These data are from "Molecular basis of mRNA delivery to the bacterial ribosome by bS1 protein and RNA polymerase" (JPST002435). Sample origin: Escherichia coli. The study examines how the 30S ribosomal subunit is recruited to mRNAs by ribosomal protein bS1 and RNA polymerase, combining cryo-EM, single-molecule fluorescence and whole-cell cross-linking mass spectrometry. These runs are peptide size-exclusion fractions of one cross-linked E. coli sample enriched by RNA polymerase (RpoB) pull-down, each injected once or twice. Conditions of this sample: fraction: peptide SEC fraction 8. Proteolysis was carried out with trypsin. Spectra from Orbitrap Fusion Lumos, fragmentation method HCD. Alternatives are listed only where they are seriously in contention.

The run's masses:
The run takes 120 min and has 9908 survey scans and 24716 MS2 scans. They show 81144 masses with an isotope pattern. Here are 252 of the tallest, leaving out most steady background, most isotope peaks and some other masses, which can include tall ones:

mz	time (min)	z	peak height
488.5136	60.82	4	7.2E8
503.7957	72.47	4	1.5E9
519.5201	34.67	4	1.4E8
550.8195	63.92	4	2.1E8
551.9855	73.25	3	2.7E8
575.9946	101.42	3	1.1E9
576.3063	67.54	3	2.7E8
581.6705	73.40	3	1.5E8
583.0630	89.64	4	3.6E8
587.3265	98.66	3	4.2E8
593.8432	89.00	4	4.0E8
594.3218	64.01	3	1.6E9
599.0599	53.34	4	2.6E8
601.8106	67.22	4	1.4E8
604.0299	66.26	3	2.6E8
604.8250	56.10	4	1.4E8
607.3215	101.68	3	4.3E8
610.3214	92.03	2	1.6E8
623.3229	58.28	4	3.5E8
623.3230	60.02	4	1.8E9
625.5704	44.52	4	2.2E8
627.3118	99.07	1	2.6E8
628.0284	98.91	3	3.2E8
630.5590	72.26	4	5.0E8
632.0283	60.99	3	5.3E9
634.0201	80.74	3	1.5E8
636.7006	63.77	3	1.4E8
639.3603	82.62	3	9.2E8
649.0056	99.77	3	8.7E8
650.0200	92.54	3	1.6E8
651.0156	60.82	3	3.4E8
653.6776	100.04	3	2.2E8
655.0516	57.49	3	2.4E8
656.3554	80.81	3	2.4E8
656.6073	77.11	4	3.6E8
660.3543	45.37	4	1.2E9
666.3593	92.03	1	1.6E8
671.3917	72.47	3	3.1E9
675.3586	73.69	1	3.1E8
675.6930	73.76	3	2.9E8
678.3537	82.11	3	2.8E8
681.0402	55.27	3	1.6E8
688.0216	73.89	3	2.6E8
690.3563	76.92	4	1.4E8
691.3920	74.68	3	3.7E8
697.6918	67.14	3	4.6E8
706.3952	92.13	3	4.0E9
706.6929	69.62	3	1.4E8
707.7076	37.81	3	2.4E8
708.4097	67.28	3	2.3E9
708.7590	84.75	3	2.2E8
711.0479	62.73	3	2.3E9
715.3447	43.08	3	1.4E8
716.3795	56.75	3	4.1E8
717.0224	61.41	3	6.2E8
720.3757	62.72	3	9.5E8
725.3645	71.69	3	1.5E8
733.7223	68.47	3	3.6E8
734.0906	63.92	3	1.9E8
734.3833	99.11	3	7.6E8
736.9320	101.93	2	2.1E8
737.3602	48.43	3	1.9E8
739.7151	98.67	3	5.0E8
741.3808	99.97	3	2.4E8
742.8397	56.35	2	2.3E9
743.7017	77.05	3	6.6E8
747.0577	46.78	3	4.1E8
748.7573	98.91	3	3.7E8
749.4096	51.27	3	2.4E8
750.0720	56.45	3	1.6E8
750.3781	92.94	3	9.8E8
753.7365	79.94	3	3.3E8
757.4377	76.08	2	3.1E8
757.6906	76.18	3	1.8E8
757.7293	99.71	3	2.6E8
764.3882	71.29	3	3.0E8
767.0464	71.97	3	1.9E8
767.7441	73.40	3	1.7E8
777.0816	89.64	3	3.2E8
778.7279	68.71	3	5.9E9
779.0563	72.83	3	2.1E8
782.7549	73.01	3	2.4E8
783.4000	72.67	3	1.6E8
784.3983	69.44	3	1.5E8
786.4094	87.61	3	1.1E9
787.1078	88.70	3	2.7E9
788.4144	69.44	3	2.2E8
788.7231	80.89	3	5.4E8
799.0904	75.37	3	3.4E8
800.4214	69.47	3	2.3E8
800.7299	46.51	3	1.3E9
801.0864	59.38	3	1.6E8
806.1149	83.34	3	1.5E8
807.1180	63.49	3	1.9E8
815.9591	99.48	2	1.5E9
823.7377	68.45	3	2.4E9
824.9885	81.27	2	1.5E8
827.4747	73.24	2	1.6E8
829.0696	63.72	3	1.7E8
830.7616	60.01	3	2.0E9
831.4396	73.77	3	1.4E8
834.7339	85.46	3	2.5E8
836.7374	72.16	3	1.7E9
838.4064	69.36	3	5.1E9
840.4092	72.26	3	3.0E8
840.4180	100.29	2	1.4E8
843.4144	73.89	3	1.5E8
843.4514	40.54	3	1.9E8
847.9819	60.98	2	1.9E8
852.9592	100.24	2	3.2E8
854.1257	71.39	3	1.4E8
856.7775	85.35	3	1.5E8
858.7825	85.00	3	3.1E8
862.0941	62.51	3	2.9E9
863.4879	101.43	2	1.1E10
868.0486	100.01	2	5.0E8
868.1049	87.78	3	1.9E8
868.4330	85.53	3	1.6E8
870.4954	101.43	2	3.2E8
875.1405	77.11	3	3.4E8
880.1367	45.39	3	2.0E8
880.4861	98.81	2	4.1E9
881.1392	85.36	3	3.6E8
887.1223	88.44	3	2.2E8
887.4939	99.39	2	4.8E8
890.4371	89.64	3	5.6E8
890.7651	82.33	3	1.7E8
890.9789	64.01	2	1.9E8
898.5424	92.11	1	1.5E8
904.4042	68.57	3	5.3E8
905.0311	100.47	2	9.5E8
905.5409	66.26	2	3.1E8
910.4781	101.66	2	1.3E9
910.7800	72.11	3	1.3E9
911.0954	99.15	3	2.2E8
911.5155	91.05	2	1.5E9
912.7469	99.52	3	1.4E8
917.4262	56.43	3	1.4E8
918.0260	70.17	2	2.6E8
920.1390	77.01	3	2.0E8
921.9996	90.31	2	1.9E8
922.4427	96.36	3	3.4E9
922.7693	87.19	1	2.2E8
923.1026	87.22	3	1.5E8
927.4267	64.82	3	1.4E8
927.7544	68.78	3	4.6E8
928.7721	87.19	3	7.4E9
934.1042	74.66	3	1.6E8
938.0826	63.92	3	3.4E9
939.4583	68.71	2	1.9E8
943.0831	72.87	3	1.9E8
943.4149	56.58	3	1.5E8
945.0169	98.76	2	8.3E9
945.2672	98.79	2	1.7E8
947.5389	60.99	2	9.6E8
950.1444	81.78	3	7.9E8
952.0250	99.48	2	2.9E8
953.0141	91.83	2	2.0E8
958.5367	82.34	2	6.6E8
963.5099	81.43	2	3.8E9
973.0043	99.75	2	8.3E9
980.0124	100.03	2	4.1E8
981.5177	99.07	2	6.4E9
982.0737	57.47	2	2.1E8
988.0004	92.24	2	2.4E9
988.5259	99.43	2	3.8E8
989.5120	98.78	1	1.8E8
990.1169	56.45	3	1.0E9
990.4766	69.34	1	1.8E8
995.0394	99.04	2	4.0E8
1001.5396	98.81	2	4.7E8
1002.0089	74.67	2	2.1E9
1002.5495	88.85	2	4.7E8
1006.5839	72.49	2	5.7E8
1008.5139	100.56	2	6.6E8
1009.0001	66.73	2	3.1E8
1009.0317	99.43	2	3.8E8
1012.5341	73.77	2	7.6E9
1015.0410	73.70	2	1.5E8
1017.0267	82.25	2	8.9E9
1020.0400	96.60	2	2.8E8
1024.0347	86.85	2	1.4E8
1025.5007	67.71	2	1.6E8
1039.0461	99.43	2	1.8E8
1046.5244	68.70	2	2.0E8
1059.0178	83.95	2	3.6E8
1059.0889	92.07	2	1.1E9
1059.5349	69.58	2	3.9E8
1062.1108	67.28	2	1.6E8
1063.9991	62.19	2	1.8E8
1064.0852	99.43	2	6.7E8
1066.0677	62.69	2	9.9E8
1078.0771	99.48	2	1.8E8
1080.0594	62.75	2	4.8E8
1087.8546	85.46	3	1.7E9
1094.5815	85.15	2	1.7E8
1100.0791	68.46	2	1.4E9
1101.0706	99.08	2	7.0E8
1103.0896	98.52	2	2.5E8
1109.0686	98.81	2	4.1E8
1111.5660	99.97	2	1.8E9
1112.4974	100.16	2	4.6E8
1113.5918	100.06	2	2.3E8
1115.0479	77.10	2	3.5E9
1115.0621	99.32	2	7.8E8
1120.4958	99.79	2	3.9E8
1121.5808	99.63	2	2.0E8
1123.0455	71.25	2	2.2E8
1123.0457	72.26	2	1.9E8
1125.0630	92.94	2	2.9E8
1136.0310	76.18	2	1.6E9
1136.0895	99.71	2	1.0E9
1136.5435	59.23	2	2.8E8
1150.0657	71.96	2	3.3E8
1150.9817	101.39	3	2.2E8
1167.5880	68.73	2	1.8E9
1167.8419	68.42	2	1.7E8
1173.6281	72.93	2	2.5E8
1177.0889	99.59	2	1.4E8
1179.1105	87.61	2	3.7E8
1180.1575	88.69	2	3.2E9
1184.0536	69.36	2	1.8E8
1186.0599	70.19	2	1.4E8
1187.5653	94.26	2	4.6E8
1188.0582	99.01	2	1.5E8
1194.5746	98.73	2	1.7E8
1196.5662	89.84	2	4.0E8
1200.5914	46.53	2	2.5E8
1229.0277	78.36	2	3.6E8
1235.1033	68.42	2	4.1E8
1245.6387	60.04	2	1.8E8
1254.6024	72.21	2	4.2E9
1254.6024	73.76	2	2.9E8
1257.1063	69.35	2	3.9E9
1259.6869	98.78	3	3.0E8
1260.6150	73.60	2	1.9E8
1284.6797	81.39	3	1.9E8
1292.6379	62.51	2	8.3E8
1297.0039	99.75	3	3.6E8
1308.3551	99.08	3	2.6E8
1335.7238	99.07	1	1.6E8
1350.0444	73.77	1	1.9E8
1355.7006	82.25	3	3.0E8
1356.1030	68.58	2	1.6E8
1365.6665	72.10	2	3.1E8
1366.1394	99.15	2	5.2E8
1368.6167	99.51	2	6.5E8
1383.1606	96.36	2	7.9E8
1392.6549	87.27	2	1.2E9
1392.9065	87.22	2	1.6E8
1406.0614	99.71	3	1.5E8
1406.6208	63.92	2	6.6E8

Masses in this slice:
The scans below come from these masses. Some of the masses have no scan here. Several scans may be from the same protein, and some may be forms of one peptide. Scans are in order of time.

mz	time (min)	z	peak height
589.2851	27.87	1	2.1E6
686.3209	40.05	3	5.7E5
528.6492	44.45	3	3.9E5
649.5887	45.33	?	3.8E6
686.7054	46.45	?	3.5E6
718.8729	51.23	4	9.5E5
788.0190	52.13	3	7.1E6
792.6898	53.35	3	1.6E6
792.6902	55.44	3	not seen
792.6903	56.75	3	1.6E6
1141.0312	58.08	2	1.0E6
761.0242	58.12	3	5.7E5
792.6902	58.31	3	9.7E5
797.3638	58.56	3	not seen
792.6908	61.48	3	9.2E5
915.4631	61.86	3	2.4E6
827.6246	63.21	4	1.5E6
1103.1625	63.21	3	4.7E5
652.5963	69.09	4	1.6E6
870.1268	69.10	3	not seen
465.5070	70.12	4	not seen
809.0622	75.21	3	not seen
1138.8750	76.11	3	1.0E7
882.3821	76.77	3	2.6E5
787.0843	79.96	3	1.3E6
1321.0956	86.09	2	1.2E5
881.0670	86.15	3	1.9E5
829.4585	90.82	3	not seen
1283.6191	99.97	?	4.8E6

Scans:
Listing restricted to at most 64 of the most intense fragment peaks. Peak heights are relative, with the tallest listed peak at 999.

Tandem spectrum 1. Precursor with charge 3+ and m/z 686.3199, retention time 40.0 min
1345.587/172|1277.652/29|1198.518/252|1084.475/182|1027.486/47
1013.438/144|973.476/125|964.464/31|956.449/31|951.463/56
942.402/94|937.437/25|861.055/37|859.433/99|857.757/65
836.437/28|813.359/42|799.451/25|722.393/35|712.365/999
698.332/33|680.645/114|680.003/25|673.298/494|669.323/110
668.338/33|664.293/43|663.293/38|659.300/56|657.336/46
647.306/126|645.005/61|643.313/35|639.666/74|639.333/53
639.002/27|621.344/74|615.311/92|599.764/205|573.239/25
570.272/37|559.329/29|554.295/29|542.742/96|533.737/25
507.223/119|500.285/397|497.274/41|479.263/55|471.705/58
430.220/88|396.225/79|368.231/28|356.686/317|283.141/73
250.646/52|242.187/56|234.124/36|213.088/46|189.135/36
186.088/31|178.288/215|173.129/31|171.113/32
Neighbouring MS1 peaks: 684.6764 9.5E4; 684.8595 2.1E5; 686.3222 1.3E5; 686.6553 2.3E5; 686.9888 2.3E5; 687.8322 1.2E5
Sequence: TVTHMQDEAANFPDPVDR[Methyl]
Assignment confidence: 0.55
Competing matches: TVTHMQDEAANFPDPVD[Methyl]R (prob. 0.35)
Too few site-determining ions to place the modification firmly.
Protein: RNA polymerase-binding transcription factor DksA (dksA, P0ABS3)
Matched peaks for the first candidate:
189.135  y1
500.285  y4
250.646  y4++
615.311  y5
712.365  y6
356.686  y6++
859.433  y7
430.220  y7++
973.476  y8
570.272  b5
698.332  b6
813.359  b7
942.402  b8
471.705  b8++
1013.438  b9
507.223  b9++
1084.475  b10
542.742  b10++
1198.518  b11
599.764  b11++
1345.587  b12
673.298  b12++
956.449  y8-NH3
1027.486  y9-NH3
533.737  b10-H2O++
664.293  b12-H2O++
173.129  a2
680.645  parent-NH3+++
186.088  internal-AN
213.088  internal-PD

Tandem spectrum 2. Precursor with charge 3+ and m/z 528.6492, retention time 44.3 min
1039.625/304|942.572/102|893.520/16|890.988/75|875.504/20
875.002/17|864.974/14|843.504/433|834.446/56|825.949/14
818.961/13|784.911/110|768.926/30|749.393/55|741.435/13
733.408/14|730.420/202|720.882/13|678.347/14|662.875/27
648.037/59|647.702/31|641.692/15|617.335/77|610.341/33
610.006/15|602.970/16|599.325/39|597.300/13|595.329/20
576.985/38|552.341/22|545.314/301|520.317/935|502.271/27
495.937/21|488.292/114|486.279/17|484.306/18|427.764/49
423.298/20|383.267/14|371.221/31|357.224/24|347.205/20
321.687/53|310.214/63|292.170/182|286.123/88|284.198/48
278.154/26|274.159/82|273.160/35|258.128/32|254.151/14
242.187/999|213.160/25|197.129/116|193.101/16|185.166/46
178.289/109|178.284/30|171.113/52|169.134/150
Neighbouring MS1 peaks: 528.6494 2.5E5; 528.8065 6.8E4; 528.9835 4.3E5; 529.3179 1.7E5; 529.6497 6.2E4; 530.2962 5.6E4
Sequence: AVVVLC[Carbamidomethyl]VLIVQSQR
Assignment confidence: 0.90
Protein: Galactofuranose transporter permease protein YtfT (ytfT, P39328)
Matched peaks:
617.335  y5
730.420  y6
843.504  y7
942.572  y8
171.113  b2
741.435  b7
599.325  y5-H2O
242.187  a3

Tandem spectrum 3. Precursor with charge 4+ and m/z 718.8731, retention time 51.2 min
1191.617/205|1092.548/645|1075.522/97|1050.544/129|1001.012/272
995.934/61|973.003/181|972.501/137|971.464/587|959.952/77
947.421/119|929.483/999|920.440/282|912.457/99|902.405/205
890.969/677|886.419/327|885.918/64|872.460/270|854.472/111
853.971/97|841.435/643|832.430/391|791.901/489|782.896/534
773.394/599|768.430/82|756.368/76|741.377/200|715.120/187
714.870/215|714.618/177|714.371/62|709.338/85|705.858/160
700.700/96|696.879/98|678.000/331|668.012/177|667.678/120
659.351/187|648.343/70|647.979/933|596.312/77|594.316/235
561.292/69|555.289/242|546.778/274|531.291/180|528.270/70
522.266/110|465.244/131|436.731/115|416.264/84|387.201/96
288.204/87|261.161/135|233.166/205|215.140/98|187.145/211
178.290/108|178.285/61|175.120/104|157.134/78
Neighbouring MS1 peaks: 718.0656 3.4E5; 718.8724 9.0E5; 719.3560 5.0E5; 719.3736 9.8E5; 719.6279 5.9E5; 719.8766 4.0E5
Sequence: KVLFSHPGSNDLDATVVYGVNQDQLR
Assignment confidence: 0.99
Protein: D-erythrose-4-phosphate dehydrogenase (epd, P0A9B8)
Matched peaks:
175.120  y1
288.204  y2
416.264  y3
531.291  y4
659.351  y5
773.394  y6
387.201  y6++
872.460  y7
436.731  y7++
929.483  y8
465.244  y8++
1092.548  y9
546.778  y9++
1191.617  y10
596.312  y10++
648.343  b12++
705.858  b13++
741.377  b14++
791.901  b15++
528.270  b15+++
841.435  b16++
561.292  b16+++
890.969  b17++
594.316  b17+++
972.501  b18++
1001.012  b19++
667.678  b19+++
1050.544  b20++
700.700  b20+++
756.368  y6-NH3
912.457  y8-NH3
1075.522  y9-NH3
782.896  b15-H2O++
832.430  b16-H2O++
714.371  parent-H2O++++
714.618  parent-NH3++++
233.166  internal-LF-CO
261.161  internal-LF
668.012  b19+++ M+1
714.870  parent-NH3++++ M+1
715.120  parent-NH3++++ M+2
973.003  b18++ M+1

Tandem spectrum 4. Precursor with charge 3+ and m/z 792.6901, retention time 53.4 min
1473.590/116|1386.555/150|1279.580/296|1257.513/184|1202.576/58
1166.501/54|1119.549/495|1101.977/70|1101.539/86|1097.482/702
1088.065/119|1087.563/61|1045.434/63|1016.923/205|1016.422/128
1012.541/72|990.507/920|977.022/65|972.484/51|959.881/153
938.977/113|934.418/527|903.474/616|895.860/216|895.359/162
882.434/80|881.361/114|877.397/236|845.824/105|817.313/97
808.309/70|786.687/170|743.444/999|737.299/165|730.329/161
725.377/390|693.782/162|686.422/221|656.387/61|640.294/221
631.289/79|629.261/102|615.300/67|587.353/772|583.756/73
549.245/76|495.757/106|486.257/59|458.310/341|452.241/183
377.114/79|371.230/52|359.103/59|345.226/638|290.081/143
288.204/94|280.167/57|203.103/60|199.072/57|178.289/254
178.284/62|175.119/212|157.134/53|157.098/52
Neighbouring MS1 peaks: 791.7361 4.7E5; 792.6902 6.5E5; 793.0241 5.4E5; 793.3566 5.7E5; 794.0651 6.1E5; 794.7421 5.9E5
Sequence: KVE[Methyl]DEDFGYC[Carbamidomethyl]ESC[Carbamidomethyl]GVEIGIR
Assignment confidence: 0.75
Competing matches: K[Methyl]VEDEDFGYC[Carbamidomethyl]ESC[Carbamidomethyl]GVEIGIR (prob. 0.10)
Too few site-determining ions to place the modification firmly.
Protein: RNA polymerase-binding transcription factor DksA (dksA, P0ABS3)
Matched peaks for the first candidate:
175.119  y1
288.204  y2
345.226  y3
458.310  y4
587.353  y5
686.422  y6
743.444  y7
903.474  y8
452.241  y8++
990.507  y9
495.757  y9++
1119.549  y10
1279.580  y11
640.294  y11++
371.230  b3
486.257  b4
615.300  b5
730.329  b6
877.397  b7
934.418  b8
1097.482  b9
549.245  b9++
1257.513  b10
629.261  b10++
1386.555  b11
693.782  b11++
1473.590  b12
737.299  b12++
817.313  b13++
845.824  b14++
895.359  b15++
959.881  b16++
1016.422  b17++
1101.539  y10-H2O
631.289  y11-H2O++
808.309  b13-H2O++
786.687  parent-H2O+++
157.098  internal-GV
290.081  internal-C[Carbamidomethyl]E
359.103  internal-C[Carbamidomethyl]ES-H2O
377.114  internal-C[Carbamidomethyl]ES
895.860  b15++ M+1
1016.923  b17++ M+1

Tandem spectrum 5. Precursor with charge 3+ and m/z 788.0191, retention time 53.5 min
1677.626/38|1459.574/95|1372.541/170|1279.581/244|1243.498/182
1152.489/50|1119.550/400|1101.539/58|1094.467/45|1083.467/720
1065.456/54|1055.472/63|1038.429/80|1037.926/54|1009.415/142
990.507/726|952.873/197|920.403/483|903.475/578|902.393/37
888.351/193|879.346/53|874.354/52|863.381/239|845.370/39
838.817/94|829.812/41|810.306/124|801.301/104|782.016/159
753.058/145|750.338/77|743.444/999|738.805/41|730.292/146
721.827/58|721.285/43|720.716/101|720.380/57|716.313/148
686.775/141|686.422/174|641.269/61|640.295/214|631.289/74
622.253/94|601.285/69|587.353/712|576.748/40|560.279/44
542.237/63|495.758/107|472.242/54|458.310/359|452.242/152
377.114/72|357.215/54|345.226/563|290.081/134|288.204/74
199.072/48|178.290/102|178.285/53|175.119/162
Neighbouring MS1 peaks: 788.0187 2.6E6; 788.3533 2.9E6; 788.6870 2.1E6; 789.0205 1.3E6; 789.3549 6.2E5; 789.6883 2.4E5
Sequence: KVEDEDFGYC[Carbamidomethyl]ESC[Carbamidomethyl]GVEIGIR
Assignment confidence: 0.99
Protein: RNA polymerase-binding transcription factor DksA (dksA, P0ABS3)
Matched peaks:
175.119  y1
288.204  y2
345.226  y3
458.310  y4
587.353  y5
686.422  y6
743.444  y7
903.475  y8
452.242  y8++
990.507  y9
495.758  y9++
1119.550  y10
560.279  y10++
1279.581  y11
640.295  y11++
721.827  y12++
750.338  y13++
357.215  b3
472.242  b4
601.285  b5
716.313  b6
863.381  b7
920.403  b8
1083.467  b9
542.237  b9++
1243.498  b10
622.253  b10++
1372.541  b11
686.775  b11++
1459.574  b12
730.292  b12++
810.306  b13++
838.817  b14++
888.351  b15++
952.873  b16++
1009.415  b17++
1037.926  b18++
1094.467  b19++
1101.539  y10-H2O
631.289  y11-H2O++
845.370  b7-H2O
902.393  b8-H2O
1065.456  b9-H2O
721.285  b12-H2O++
801.301  b13-H2O++
829.812  b14-H2O++
879.346  b15-H2O++
1055.472  a9
782.016  parent-H2O+++
290.081  internal-C[Carbamidomethyl]E
377.114  internal-C[Carbamidomethyl]ES
1038.429  b18++ M+1

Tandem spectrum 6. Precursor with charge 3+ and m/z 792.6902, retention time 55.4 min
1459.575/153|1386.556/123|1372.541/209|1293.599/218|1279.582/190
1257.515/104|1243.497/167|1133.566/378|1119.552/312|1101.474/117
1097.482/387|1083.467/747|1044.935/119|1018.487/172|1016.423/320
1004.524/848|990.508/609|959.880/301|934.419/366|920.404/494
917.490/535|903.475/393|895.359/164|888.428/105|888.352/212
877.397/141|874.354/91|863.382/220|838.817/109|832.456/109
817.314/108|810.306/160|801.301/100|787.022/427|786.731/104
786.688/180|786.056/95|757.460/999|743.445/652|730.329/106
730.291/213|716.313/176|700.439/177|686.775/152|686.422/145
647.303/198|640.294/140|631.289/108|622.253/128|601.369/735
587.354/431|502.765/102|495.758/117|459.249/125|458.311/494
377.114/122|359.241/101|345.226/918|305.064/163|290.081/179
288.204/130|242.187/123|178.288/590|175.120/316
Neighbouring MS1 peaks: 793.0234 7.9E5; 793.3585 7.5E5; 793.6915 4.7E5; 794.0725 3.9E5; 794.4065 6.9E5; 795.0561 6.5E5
Relative to scan 5, this peptide measures about 14.01 Da heavier. The peaks in common include that scan's b12++, b13++, b14++, b15++, y1, y2, y3 and y4. Shifted by that mass, divided by the ion's charge: scan 5's b16++ to 959.880, b17++ to 1016.423, b18++ to 1044.935, b19++ to 1101.474, y5 to 601.369.
Sequence: KVEDEDFGYC[Carbamidomethyl]ESC[Carbamidomethyl]GVE[Methyl]IGIR
Assignment confidence: 0.85
Protein: RNA polymerase-binding transcription factor DksA (dksA, P0ABS3)
Matched peaks:
175.120  y1
288.204  y2
345.226  y3
458.311  y4
601.369  y5
700.439  y6
757.460  y7
917.490  y8
459.249  y8++
1004.524  y9
502.765  y9++
1133.566  y10
1293.599  y11
647.303  y11++
716.313  b6
863.382  b7
920.404  b8
1083.467  b9
1243.497  b10
622.253  b10++
1372.541  b11
686.775  b11++
1459.575  b12
730.291  b12++
810.306  b13++
838.817  b14++
888.352  b15++
959.880  b16++
1016.423  b17++
1044.935  b18++
1101.474  b19++
801.301  b13-H2O++
786.688  parent-H2O+++
787.022  parent-NH3+++
290.081  internal-C[Carbamidomethyl]E
377.114  internal-C[Carbamidomethyl]ES

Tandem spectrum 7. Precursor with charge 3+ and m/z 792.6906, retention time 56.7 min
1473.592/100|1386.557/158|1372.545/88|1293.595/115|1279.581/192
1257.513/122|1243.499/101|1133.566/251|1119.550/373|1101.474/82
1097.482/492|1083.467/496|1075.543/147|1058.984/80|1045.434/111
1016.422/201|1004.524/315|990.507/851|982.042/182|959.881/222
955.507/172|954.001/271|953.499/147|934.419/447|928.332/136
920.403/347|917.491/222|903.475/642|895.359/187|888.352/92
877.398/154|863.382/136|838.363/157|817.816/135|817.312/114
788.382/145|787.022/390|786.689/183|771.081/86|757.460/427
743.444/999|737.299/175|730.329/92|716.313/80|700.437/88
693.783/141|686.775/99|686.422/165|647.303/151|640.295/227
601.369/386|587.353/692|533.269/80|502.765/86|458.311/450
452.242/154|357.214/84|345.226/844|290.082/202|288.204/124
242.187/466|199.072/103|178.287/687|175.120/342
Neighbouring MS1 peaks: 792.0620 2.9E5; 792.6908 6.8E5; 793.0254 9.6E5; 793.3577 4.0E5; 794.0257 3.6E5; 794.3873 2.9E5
Sequence: KVEDE[Methyl]DFGYC[Carbamidomethyl]ESC[Carbamidomethyl]GVEIGIR
Assignment confidence: 0.35
Competing matches: KVED[Methyl]EDFGYC[Carbamidomethyl]ESC[Carbamidomethyl]GVEIGIR (prob. 0.15); KVEDED[Methyl]FGYC[Carbamidomethyl]ESC[Carbamidomethyl]GVEIGIR (prob. 0.15); KVE[Methyl]DEDFGYC[Carbamidomethyl]ESC[Carbamidomethyl]GVEIGIR (prob. 0.10)
Too few site-determining ions to place the modification firmly.
Protein: RNA polymerase-binding transcription factor DksA (dksA, P0ABS3), if the peptide is right
Matched peaks for the first candidate:
175.120  y1
288.204  y2
345.226  y3
458.311  y4
587.353  y5
686.422  y6
743.444  y7
903.475  y8
452.242  y8++
990.507  y9
1119.550  y10
1279.581  y11
640.295  y11++
357.214  b3
730.329  b6
877.398  b7
934.419  b8
1097.482  b9
1257.513  b10
1386.557  b11
693.783  b11++
1473.592  b12
737.299  b12++
817.312  b13++
895.359  b15++
959.881  b16++
1016.422  b17++
1101.474  b19++
786.689  parent-H2O+++
787.022  parent-NH3+++
290.082  internal-C[Carbamidomethyl]E
817.816  b13++ M+1

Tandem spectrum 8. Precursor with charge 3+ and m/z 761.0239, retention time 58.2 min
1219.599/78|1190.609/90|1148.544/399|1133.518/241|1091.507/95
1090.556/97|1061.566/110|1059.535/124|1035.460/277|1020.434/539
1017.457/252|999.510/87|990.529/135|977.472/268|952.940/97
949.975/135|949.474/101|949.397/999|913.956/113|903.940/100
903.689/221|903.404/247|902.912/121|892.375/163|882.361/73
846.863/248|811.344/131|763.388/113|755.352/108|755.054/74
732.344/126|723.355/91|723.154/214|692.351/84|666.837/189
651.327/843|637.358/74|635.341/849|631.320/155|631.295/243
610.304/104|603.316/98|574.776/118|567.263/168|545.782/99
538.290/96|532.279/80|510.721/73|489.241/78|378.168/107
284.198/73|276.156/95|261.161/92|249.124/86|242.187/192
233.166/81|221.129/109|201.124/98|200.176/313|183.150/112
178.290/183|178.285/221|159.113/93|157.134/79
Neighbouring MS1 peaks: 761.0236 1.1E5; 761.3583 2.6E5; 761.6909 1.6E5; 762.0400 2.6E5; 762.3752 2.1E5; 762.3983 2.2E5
Sequence: LFEAAAQC[Carbamidomethyl]SGILAGC[Carbamidomethyl]TPEEEK
Assignment confidence: 0.99
Protein: Octaprenyl diphosphate synthase (ispB, P0AD57)
Matched peaks:
276.156  y2
631.295  y5
732.344  y6
892.375  y7
949.397  y8
1020.434  y9
510.721  y9++
1133.518  y10
567.263  y10++
261.161  b2
532.279  b5
603.316  b6
1035.460  b10
1148.544  b11
1017.457  b10-H2O
233.166  a2
755.352  parent-NH3+++
284.198  internal-GIL

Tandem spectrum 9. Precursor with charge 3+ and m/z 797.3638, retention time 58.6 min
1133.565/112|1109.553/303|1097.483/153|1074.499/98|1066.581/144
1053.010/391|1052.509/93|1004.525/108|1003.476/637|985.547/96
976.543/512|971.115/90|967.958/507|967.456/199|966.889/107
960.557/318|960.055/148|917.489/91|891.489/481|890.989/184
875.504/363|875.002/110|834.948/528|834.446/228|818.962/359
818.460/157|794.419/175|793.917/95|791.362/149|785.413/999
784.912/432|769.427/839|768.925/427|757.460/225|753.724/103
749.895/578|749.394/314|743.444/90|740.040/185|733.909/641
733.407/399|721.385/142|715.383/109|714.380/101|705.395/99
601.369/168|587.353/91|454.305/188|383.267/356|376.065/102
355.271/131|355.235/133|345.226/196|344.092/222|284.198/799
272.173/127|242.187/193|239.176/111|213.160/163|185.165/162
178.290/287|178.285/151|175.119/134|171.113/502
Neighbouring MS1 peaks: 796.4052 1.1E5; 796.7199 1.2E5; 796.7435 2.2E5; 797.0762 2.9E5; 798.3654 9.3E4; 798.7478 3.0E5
Sequence: none found

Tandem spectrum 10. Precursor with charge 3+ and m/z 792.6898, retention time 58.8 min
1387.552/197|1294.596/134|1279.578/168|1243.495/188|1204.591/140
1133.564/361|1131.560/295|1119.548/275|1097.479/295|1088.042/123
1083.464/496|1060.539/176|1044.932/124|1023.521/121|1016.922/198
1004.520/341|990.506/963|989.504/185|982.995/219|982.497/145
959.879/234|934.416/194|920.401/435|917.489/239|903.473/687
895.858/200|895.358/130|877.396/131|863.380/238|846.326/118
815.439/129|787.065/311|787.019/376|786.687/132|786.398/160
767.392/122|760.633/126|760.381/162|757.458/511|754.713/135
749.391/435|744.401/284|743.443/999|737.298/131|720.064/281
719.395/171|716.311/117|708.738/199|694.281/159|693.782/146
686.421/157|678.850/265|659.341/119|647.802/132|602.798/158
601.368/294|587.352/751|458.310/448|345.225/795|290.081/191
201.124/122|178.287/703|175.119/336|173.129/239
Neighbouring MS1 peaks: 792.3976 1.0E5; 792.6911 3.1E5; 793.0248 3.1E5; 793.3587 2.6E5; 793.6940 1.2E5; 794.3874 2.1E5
Compared with scan 5, the neutral mass is about 14.01 Da heavier. The peaks in common include that scan's y3, y4, y5, y6, y7, y8, y9 and y10. Shifted by that mass, divided by the ion's charge: that scan's b11++ to 693.782, b12++ to 737.298, b15++ to 895.358, b16++ to 959.879, b18++ to 1044.932.
Sequence: KVEDEDFGYC[Propionamide]ESC[Carbamidomethyl]GVEIGIR
Assignment confidence: 0.90
Protein: RNA polymerase-binding transcription factor DksA (dksA, P0ABS3)
Matched peaks:
175.119  y1
345.225  y3
458.310  y4
587.352  y5
686.421  y6
743.443  y7
903.473  y8
990.506  y9
1119.548  y10
716.311  b6
863.380  b7
920.401  b8
1083.464  b9
693.782  b11++
737.298  b12++
895.358  b15++
959.879  b16++
1044.932  b18++
786.687  parent-H2O+++
787.019  parent-NH3+++
694.281  b11++ M+1
895.858  b15++ M+1

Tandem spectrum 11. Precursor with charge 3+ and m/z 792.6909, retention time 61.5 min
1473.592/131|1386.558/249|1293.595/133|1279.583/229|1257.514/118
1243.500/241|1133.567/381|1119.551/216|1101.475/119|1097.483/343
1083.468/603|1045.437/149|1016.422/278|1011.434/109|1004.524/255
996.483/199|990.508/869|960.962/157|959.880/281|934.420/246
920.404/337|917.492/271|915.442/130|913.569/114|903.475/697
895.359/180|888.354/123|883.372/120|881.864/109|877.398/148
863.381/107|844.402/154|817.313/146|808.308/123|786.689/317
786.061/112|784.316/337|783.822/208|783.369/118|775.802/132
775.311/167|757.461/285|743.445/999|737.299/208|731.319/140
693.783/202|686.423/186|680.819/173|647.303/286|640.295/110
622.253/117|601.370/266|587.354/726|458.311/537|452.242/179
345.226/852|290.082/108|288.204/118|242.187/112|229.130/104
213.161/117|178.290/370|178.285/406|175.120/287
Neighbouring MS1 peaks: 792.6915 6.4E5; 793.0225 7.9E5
Sequence: no peptide assigned

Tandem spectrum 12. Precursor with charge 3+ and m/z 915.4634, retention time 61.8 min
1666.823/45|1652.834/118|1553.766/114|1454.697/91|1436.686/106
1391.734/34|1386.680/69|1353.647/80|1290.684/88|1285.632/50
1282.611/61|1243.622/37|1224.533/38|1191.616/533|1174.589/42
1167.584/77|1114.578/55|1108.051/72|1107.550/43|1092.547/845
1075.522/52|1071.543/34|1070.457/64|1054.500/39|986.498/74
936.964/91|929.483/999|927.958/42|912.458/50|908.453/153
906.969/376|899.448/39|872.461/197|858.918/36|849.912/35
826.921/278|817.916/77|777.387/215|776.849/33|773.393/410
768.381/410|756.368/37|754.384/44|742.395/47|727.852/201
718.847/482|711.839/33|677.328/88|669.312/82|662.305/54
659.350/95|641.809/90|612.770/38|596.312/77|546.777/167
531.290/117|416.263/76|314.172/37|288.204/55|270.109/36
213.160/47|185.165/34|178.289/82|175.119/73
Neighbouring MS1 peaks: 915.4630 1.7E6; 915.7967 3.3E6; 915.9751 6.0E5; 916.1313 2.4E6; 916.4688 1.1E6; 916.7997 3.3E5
Compared with scan 3, the neutral mass is about 128.09 Da lighter. Shared peaks include that scan's y5, y6, y7, y8, y9, y9++, y10 and y10++. Shifted by that mass, divided by the ion's charge: that scan's b13++ to 641.809 (b12++ here), b14++ to 677.328 (b13++ here), b15++ to 727.852 (b14++ here), b16++ to 777.387 (b15++ here), b17++ to 826.921 (b16++ here).
Sequence: VLFSHPGSNDLDATVVYGVNQDQLR
Assignment confidence: 0.99
Protein: D-erythrose-4-phosphate dehydrogenase (epd, P0A9B8)
Matched peaks:
175.119  y1
288.204  y2
416.263  y3
531.290  y4
659.350  y5
773.393  y6
872.461  y7
929.483  y8
1092.547  y9
546.777  y9++
1191.616  y10
596.312  y10++
1290.684  y11
1391.734  y12
213.160  b2
1054.500  b10
1167.584  b11
1282.611  b12
641.809  b12++
1353.647  b13
677.328  b13++
1454.697  b14
727.852  b14++
1553.766  b15
777.387  b15++
1652.834  b16
826.921  b16++
908.453  b17++
936.964  b18++
986.498  b19++
1107.550  b21++
1285.632  b24++
756.368  y6-NH3
912.458  y8-NH3
1075.522  y9-NH3
1174.589  y10-NH3
1436.686  b14-H2O
718.847  b14-H2O++
768.381  b15-H2O++
817.916  b16-H2O++
899.448  b17-H2O++
927.958  b18-H2O++
185.165  a2
1108.051  b21++ M+1

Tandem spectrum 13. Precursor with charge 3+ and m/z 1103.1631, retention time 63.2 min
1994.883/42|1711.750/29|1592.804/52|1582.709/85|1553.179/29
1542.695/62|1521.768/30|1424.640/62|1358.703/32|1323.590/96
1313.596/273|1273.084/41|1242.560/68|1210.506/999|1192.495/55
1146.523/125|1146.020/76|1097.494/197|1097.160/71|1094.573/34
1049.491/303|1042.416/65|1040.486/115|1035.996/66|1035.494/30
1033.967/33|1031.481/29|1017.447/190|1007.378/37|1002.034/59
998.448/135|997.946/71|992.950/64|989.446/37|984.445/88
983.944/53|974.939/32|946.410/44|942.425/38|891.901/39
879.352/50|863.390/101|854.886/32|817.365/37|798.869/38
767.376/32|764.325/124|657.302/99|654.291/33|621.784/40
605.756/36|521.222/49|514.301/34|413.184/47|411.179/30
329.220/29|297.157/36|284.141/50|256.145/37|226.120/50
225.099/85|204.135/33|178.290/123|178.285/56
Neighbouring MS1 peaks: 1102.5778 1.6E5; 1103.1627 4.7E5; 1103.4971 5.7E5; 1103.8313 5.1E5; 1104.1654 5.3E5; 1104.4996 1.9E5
Sequence: HSWYKDEAPQAPWEGTTIPAYDGWSDDGK
Assignment confidence: 0.99
Protein: Hydrogenase-2 large chain (hybC, P0ACE1)
Matched peaks:
204.135  y2
521.222  y5
764.325  y7
879.352  y8
1042.416  y9
1210.506  y11
605.756  y11++
1323.590  y12
1424.640  y13
1582.709  y15
1711.750  y16
1994.883  y18
997.946  y18++
1097.494  y20++
1146.020  y21++
225.099  b2
411.179  b3
817.365  b6
946.410  b7
1017.447  b8
1242.560  b10
621.784  b10++
1313.596  b11
657.302  b11++
798.869  b13++
863.390  b14++
891.901  b15++
942.425  b16++
992.950  b17++
1049.491  b18++
1192.495  y11-H2O
983.944  b17-H2O++
1040.486  b18-H2O++
989.446  a8
1097.160  parent-H2O+++
226.120  internal-PQ
256.145  internal-PW-CO
284.141  internal-PW
297.157  internal-APQ
413.184  internal-PWE
984.445  b17-H2O++ M+1
998.448  y18++ M+1
1146.523  y21++ M+1

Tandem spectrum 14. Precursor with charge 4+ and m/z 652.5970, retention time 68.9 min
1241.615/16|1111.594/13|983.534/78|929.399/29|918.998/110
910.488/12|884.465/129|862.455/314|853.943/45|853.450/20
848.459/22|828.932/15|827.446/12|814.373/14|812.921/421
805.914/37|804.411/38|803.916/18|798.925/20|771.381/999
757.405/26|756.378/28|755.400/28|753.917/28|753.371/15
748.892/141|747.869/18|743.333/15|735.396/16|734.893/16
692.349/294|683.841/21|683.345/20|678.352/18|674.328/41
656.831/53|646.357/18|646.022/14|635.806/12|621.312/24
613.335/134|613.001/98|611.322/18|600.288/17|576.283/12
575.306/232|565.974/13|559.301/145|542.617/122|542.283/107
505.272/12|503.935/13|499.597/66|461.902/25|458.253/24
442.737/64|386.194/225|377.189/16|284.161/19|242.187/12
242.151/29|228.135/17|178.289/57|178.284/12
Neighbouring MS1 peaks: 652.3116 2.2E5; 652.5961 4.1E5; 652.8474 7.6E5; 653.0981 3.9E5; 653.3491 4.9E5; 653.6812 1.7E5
Sequence: QRAEEEADKAIAALQVLPDTPWR
Assignment confidence: 0.99
Protein: Octaprenyl diphosphate synthase (ispB, P0AD57)
Matched peaks:
458.253  y3
559.301  y4
674.328  y5
771.381  y6
386.194  y6++
884.465  y7
442.737  y7++
983.534  y8
1111.594  y9
743.333  b6
814.373  b7
929.399  b8
1241.615  b11
621.312  b11++
656.831  b12++
692.349  b13++
461.902  b13+++
748.892  b14++
499.597  b14+++
812.921  b15++
542.283  b15+++
862.455  b16++
575.306  b16+++
918.998  b17++
613.001  b17+++
753.371  y6-H2O
377.189  y6-H2O++
683.345  b13-H2O++
683.841  b13-NH3++
803.916  b15-H2O++
804.411  b15-NH3++
853.450  b16-H2O++
853.943  b16-NH3++
910.488  b17-NH3++
228.135  internal-QV
242.151  internal-LQ
542.617  b15+++ M+1
613.335  b17+++ M+1

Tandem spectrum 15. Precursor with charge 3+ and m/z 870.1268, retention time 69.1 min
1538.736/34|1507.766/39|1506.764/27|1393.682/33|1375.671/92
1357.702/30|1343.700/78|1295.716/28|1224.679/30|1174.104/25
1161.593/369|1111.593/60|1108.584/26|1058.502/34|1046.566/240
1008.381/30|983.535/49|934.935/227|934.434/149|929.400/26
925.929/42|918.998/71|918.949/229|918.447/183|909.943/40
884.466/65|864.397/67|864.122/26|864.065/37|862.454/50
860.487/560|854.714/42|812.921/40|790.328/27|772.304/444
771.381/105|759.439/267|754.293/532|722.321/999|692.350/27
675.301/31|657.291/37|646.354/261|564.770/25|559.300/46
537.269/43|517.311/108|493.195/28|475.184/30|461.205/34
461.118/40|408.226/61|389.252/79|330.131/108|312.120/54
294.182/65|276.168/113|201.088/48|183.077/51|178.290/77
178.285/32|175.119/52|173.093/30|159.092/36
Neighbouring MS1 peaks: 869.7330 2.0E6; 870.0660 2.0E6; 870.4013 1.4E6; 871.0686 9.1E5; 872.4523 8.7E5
Sequence: QRAEEEADKAIAALQVLPDTPWR isolated at M+1
Assignment confidence: 0.90
Protein: Octaprenyl diphosphate synthase (ispB, P0AD57)
Matched peaks:
175.119  y1
559.300  y4
771.381  y6
884.466  y7
983.535  y8
1111.593  y9
1224.679  y10
1295.716  y11
929.400  b8
564.770  b10++
692.350  b13++
812.921  b15++
862.454  b16++
918.998  b17++
864.122  parent-NH3+++
159.092  Imm-W

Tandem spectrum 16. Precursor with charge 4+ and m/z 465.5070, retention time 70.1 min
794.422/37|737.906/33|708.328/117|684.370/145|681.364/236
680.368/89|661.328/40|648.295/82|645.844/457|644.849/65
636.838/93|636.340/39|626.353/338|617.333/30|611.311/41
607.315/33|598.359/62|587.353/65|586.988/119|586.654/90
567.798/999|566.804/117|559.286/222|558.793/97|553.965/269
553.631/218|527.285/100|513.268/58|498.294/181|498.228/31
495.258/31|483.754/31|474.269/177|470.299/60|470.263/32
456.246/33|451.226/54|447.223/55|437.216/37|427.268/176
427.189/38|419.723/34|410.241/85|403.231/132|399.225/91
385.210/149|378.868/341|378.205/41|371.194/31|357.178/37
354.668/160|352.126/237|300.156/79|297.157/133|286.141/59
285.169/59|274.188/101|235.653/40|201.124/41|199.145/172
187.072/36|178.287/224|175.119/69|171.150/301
Sequence: unidentified

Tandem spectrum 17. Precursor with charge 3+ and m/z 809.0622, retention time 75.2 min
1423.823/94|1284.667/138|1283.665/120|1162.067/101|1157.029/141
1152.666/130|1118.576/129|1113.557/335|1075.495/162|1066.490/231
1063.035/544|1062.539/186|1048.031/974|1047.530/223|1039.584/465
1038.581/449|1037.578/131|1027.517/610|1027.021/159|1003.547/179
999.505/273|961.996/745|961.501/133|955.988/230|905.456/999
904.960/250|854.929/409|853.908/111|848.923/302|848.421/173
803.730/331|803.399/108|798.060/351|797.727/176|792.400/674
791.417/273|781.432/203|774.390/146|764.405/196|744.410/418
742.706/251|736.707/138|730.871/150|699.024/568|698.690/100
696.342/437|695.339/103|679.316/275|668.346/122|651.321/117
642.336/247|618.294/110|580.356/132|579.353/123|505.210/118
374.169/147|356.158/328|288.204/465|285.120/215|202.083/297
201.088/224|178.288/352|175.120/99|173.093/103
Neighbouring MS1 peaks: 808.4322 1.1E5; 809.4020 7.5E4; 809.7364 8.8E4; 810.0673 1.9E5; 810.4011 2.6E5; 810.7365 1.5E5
Sequence: EAMPSTLSFDDFLAAC[Carbamidomethyl]QRPLR
Assignment confidence: 0.75
Protein: Ribosomal RNA small subunit methyltransferase F (rsmF, P76273), if the peptide is right
Matched peaks:
175.120  y1
288.204  y2
848.421  y14++
904.960  y15++
1047.530  y18++
698.690  y18+++
201.088  b2
173.093  a2
848.923  y14++ M+1

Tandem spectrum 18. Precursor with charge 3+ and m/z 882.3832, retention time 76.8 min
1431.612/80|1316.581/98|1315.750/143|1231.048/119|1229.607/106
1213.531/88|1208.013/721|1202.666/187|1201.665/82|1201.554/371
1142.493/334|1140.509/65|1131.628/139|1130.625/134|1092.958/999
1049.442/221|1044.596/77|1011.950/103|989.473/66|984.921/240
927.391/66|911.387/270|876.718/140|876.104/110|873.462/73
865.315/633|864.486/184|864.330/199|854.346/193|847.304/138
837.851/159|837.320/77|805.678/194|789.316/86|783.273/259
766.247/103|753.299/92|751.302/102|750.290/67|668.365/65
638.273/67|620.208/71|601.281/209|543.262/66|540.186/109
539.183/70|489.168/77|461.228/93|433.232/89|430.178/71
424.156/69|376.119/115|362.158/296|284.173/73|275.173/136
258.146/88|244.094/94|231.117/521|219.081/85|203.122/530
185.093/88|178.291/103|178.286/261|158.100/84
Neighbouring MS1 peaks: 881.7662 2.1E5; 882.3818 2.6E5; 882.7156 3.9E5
Sequence: MVMVSEFFNEDDPDFDHSLDQK
Assignment confidence: 0.99
Protein: Spermidine/putrescine import ATP-binding protein PotA (potA, P69876)
Matched peaks:
275.173  y2
989.473  y8
1201.554  y10
601.281  y10++
1316.581  y11
1431.612  y12
837.851  y14++
911.387  y15++
984.921  y16++
1049.442  y17++
1092.958  y18++
1142.493  y19++
1208.013  y20++
805.678  y20+++
231.117  b2
362.158  b3
461.228  b4
258.146  y2-NH3
203.122  a2
433.232  a4
244.094  internal-NE

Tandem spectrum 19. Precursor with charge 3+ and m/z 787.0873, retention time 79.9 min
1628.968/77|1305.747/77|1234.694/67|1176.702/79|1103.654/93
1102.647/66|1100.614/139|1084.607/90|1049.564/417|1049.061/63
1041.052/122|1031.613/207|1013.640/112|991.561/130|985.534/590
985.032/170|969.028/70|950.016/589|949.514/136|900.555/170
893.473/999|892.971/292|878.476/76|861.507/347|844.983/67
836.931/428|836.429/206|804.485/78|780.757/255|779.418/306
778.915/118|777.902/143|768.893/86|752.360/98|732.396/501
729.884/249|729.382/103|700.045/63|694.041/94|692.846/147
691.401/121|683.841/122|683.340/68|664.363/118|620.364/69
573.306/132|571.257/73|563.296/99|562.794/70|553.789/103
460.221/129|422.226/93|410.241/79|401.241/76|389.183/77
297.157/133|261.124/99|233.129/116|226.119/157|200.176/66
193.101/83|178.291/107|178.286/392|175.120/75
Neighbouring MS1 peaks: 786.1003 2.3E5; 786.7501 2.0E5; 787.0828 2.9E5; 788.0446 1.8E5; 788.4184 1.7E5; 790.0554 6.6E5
Sequence: YPQAIIDVMAPAWC[Carbamidomethyl]RPLLSR isolated at M+2
Assignment confidence: 0.90
Protein: Lipopolysaccharide heptosyltransferase 2 (waaF, P37692)
Matched peaks:
175.120  y1
729.382  y12++
778.915  y13++
836.429  y14++
892.971  y15++
949.514  y16++
985.032  y17++
1049.061  y18++
261.124  b2
389.183  b3
460.221  b4
573.306  b5
233.129  a2
729.884  y12++ M+1
779.418  y13++ M+1
836.931  y14++ M+1
893.473  y15++ M+1
950.016  y16++ M+1
985.534  y17++ M+1
1049.564  y18++ M+1

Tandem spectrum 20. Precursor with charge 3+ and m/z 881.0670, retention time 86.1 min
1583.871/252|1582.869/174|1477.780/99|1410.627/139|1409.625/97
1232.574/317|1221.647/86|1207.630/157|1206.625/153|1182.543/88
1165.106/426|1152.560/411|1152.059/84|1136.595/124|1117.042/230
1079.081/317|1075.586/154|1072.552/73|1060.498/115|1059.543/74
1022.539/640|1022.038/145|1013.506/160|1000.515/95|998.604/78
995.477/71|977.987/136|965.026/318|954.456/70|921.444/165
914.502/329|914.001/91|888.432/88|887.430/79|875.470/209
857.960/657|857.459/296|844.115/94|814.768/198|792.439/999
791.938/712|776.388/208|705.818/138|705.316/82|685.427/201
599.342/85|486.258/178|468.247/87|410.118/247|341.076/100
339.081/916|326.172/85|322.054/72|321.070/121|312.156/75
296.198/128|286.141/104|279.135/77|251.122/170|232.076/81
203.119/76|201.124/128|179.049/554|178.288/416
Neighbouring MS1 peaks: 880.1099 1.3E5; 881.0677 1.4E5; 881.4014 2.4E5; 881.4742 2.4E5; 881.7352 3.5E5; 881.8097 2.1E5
Sequence: FMPLDTENGQVPERLDFELAC[Carbamidomethyl]C[Carbamidomethyl]
Assignment confidence: 0.90
Protein: Cell division protein ZapD (zapD, Q8X988)
Matched peaks:
179.049  y1
339.081  y2
410.118  y3
1409.625  y11
1232.574  b11
995.477  b17++
1152.059  b20++
321.070  y2-H2O
251.122  a2
1410.627  y11 M+1
Probably mixed in: LSLGDLDTLMPQDMINAKPISAAVK [z=3] - b2 201.124, b5 486.258, b6 599.342, y7 685.427, y10 998.604, b10 1059.543, y15 1582.869

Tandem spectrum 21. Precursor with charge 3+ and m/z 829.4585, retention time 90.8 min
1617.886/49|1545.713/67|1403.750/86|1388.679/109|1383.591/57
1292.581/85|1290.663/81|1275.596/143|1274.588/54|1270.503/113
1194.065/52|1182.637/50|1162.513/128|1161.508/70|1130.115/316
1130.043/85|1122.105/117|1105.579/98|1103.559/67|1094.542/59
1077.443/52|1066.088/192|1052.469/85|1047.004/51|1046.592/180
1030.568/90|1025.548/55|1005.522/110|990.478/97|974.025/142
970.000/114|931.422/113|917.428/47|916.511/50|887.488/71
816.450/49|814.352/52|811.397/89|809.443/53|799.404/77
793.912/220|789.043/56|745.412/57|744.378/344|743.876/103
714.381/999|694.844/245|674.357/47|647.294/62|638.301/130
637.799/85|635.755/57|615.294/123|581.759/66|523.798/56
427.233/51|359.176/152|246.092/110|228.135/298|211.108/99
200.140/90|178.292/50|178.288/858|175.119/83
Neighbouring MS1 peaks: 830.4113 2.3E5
Sequence: VQQAIDTITLLQMEIEELKE[Methyl]K
Assignment confidence: 0.10
Competing matches: VQQAIDTITLLQME[Methyl]IEELKEK (prob. 0.10); VQQAIDTITLLQMEIE[Methyl]ELKEK (prob. 0.10); VQQAIDTITLLQMEIEE[Methyl]LKEK (prob. 0.10)
Too few site-determining ions to place the modification firmly.
Protein: Cell division protein ZapB (zapB, P0AF38), if the peptide is right
Matched peaks for the first candidate:
1290.663  y10
1403.750  y11
1617.886  y13
809.443  y13++
916.511  y15++
974.025  y16++
1030.568  y17++
1066.088  y18++
1130.115  y19++
228.135  b2
427.233  b4
211.108  b2-NH3
200.140  a2

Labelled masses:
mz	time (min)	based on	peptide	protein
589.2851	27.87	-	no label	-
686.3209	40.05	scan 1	TVTHMQDEAANFPDPVDR[Methyl] (site uncertain)	dksA
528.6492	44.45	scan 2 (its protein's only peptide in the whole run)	AVVVLC[Carbamidomethyl]VLIVQSQR	ytfT (rests on one peptide)
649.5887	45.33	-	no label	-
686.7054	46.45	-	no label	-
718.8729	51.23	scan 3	KVLFSHPGSNDLDATVVYGVNQDQLR	epd
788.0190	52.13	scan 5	KVEDEDFGYC[Carbamidomethyl]ESC[Carbamidomethyl]GVEIGIR	dksA
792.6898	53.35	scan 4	KVE[Methyl]DEDFGYC[Carbamidomethyl]ESC[Carbamidomethyl]GVEIGIR (site uncertain)	dksA
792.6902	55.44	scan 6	KVEDEDFGYC[Carbamidomethyl]ESC[Carbamidomethyl]GVE[Methyl]IGIR	dksA
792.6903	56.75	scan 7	KVEDE[Methyl]DFGYC[Carbamidomethyl]ESC[Carbamidomethyl]GVEIGIR (only a guess)	dksA, if the peptide is right
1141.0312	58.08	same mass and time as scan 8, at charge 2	LFEAAAQC[Carbamidomethyl]SGILAGC[Carbamidomethyl]TPEEEK	ispB
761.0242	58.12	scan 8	LFEAAAQC[Carbamidomethyl]SGILAGC[Carbamidomethyl]TPEEEK	ispB
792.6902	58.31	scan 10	KVEDEDFGYC[Propionamide]ESC[Carbamidomethyl]GVEIGIR	dksA
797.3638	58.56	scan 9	no label	-
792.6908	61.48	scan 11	no label	-
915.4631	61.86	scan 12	VLFSHPGSNDLDATVVYGVNQDQLR	epd
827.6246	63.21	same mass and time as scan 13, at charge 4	HSWYKDEAPQAPWEGTTIPAYDGWSDDGK	hybC
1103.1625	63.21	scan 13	HSWYKDEAPQAPWEGTTIPAYDGWSDDGK	hybC
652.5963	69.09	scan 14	QRAEEEADKAIAALQVLPDTPWR	ispB
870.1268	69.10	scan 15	QRAEEEADKAIAALQVLPDTPWR isolated at M+1	ispB
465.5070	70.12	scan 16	no label	-
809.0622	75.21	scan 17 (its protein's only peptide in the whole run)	EAMPSTLSFDDFLAAC[Carbamidomethyl]QRPLR (uncertain)	rsmF, if the peptide is right (rests on one peptide)
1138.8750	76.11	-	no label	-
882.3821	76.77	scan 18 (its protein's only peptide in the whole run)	MVMVSEFFNEDDPDFDHSLDQK	potA (rests on one peptide)
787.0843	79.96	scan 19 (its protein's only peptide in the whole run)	YPQAIIDVMAPAWC[Carbamidomethyl]RPLLSR isolated at M+2	waaF (rests on one peptide)
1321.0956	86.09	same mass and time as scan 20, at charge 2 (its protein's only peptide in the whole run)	FMPLDTENGQVPERLDFELAC[Carbamidomethyl]C[Carbamidomethyl]	zapD (rests on one peptide)
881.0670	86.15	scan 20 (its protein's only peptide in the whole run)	FMPLDTENGQVPERLDFELAC[Carbamidomethyl]C[Carbamidomethyl]	zapD (rests on one peptide)
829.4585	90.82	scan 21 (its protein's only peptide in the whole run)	VQQAIDTITLLQMEIEELKE[Methyl]K (only a guess)	zapB, if the peptide is right (rests on one peptide)
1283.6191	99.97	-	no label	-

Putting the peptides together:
- Scans 1, 4, 5, 6 and 10: 2 peptides of RNA polymerase-binding transcription factor DksA (dksA, P0ABS3). These scans cover residues 58-75 and 105-124 of its 151 residues. Scan 7 may belong here too.
- Scans 3 and 12: 2 peptides of D-erythrose-4-phosphate dehydrogenase (epd, P0A9B8). These scans cover residues 119-144 of its 339 residues.
- Scans 8, 14 and 15: 2 peptides of Octaprenyl diphosphate synthase (ispB, P0AD57). These scans cover residues 174-194 and 286-308 of its 323 residues.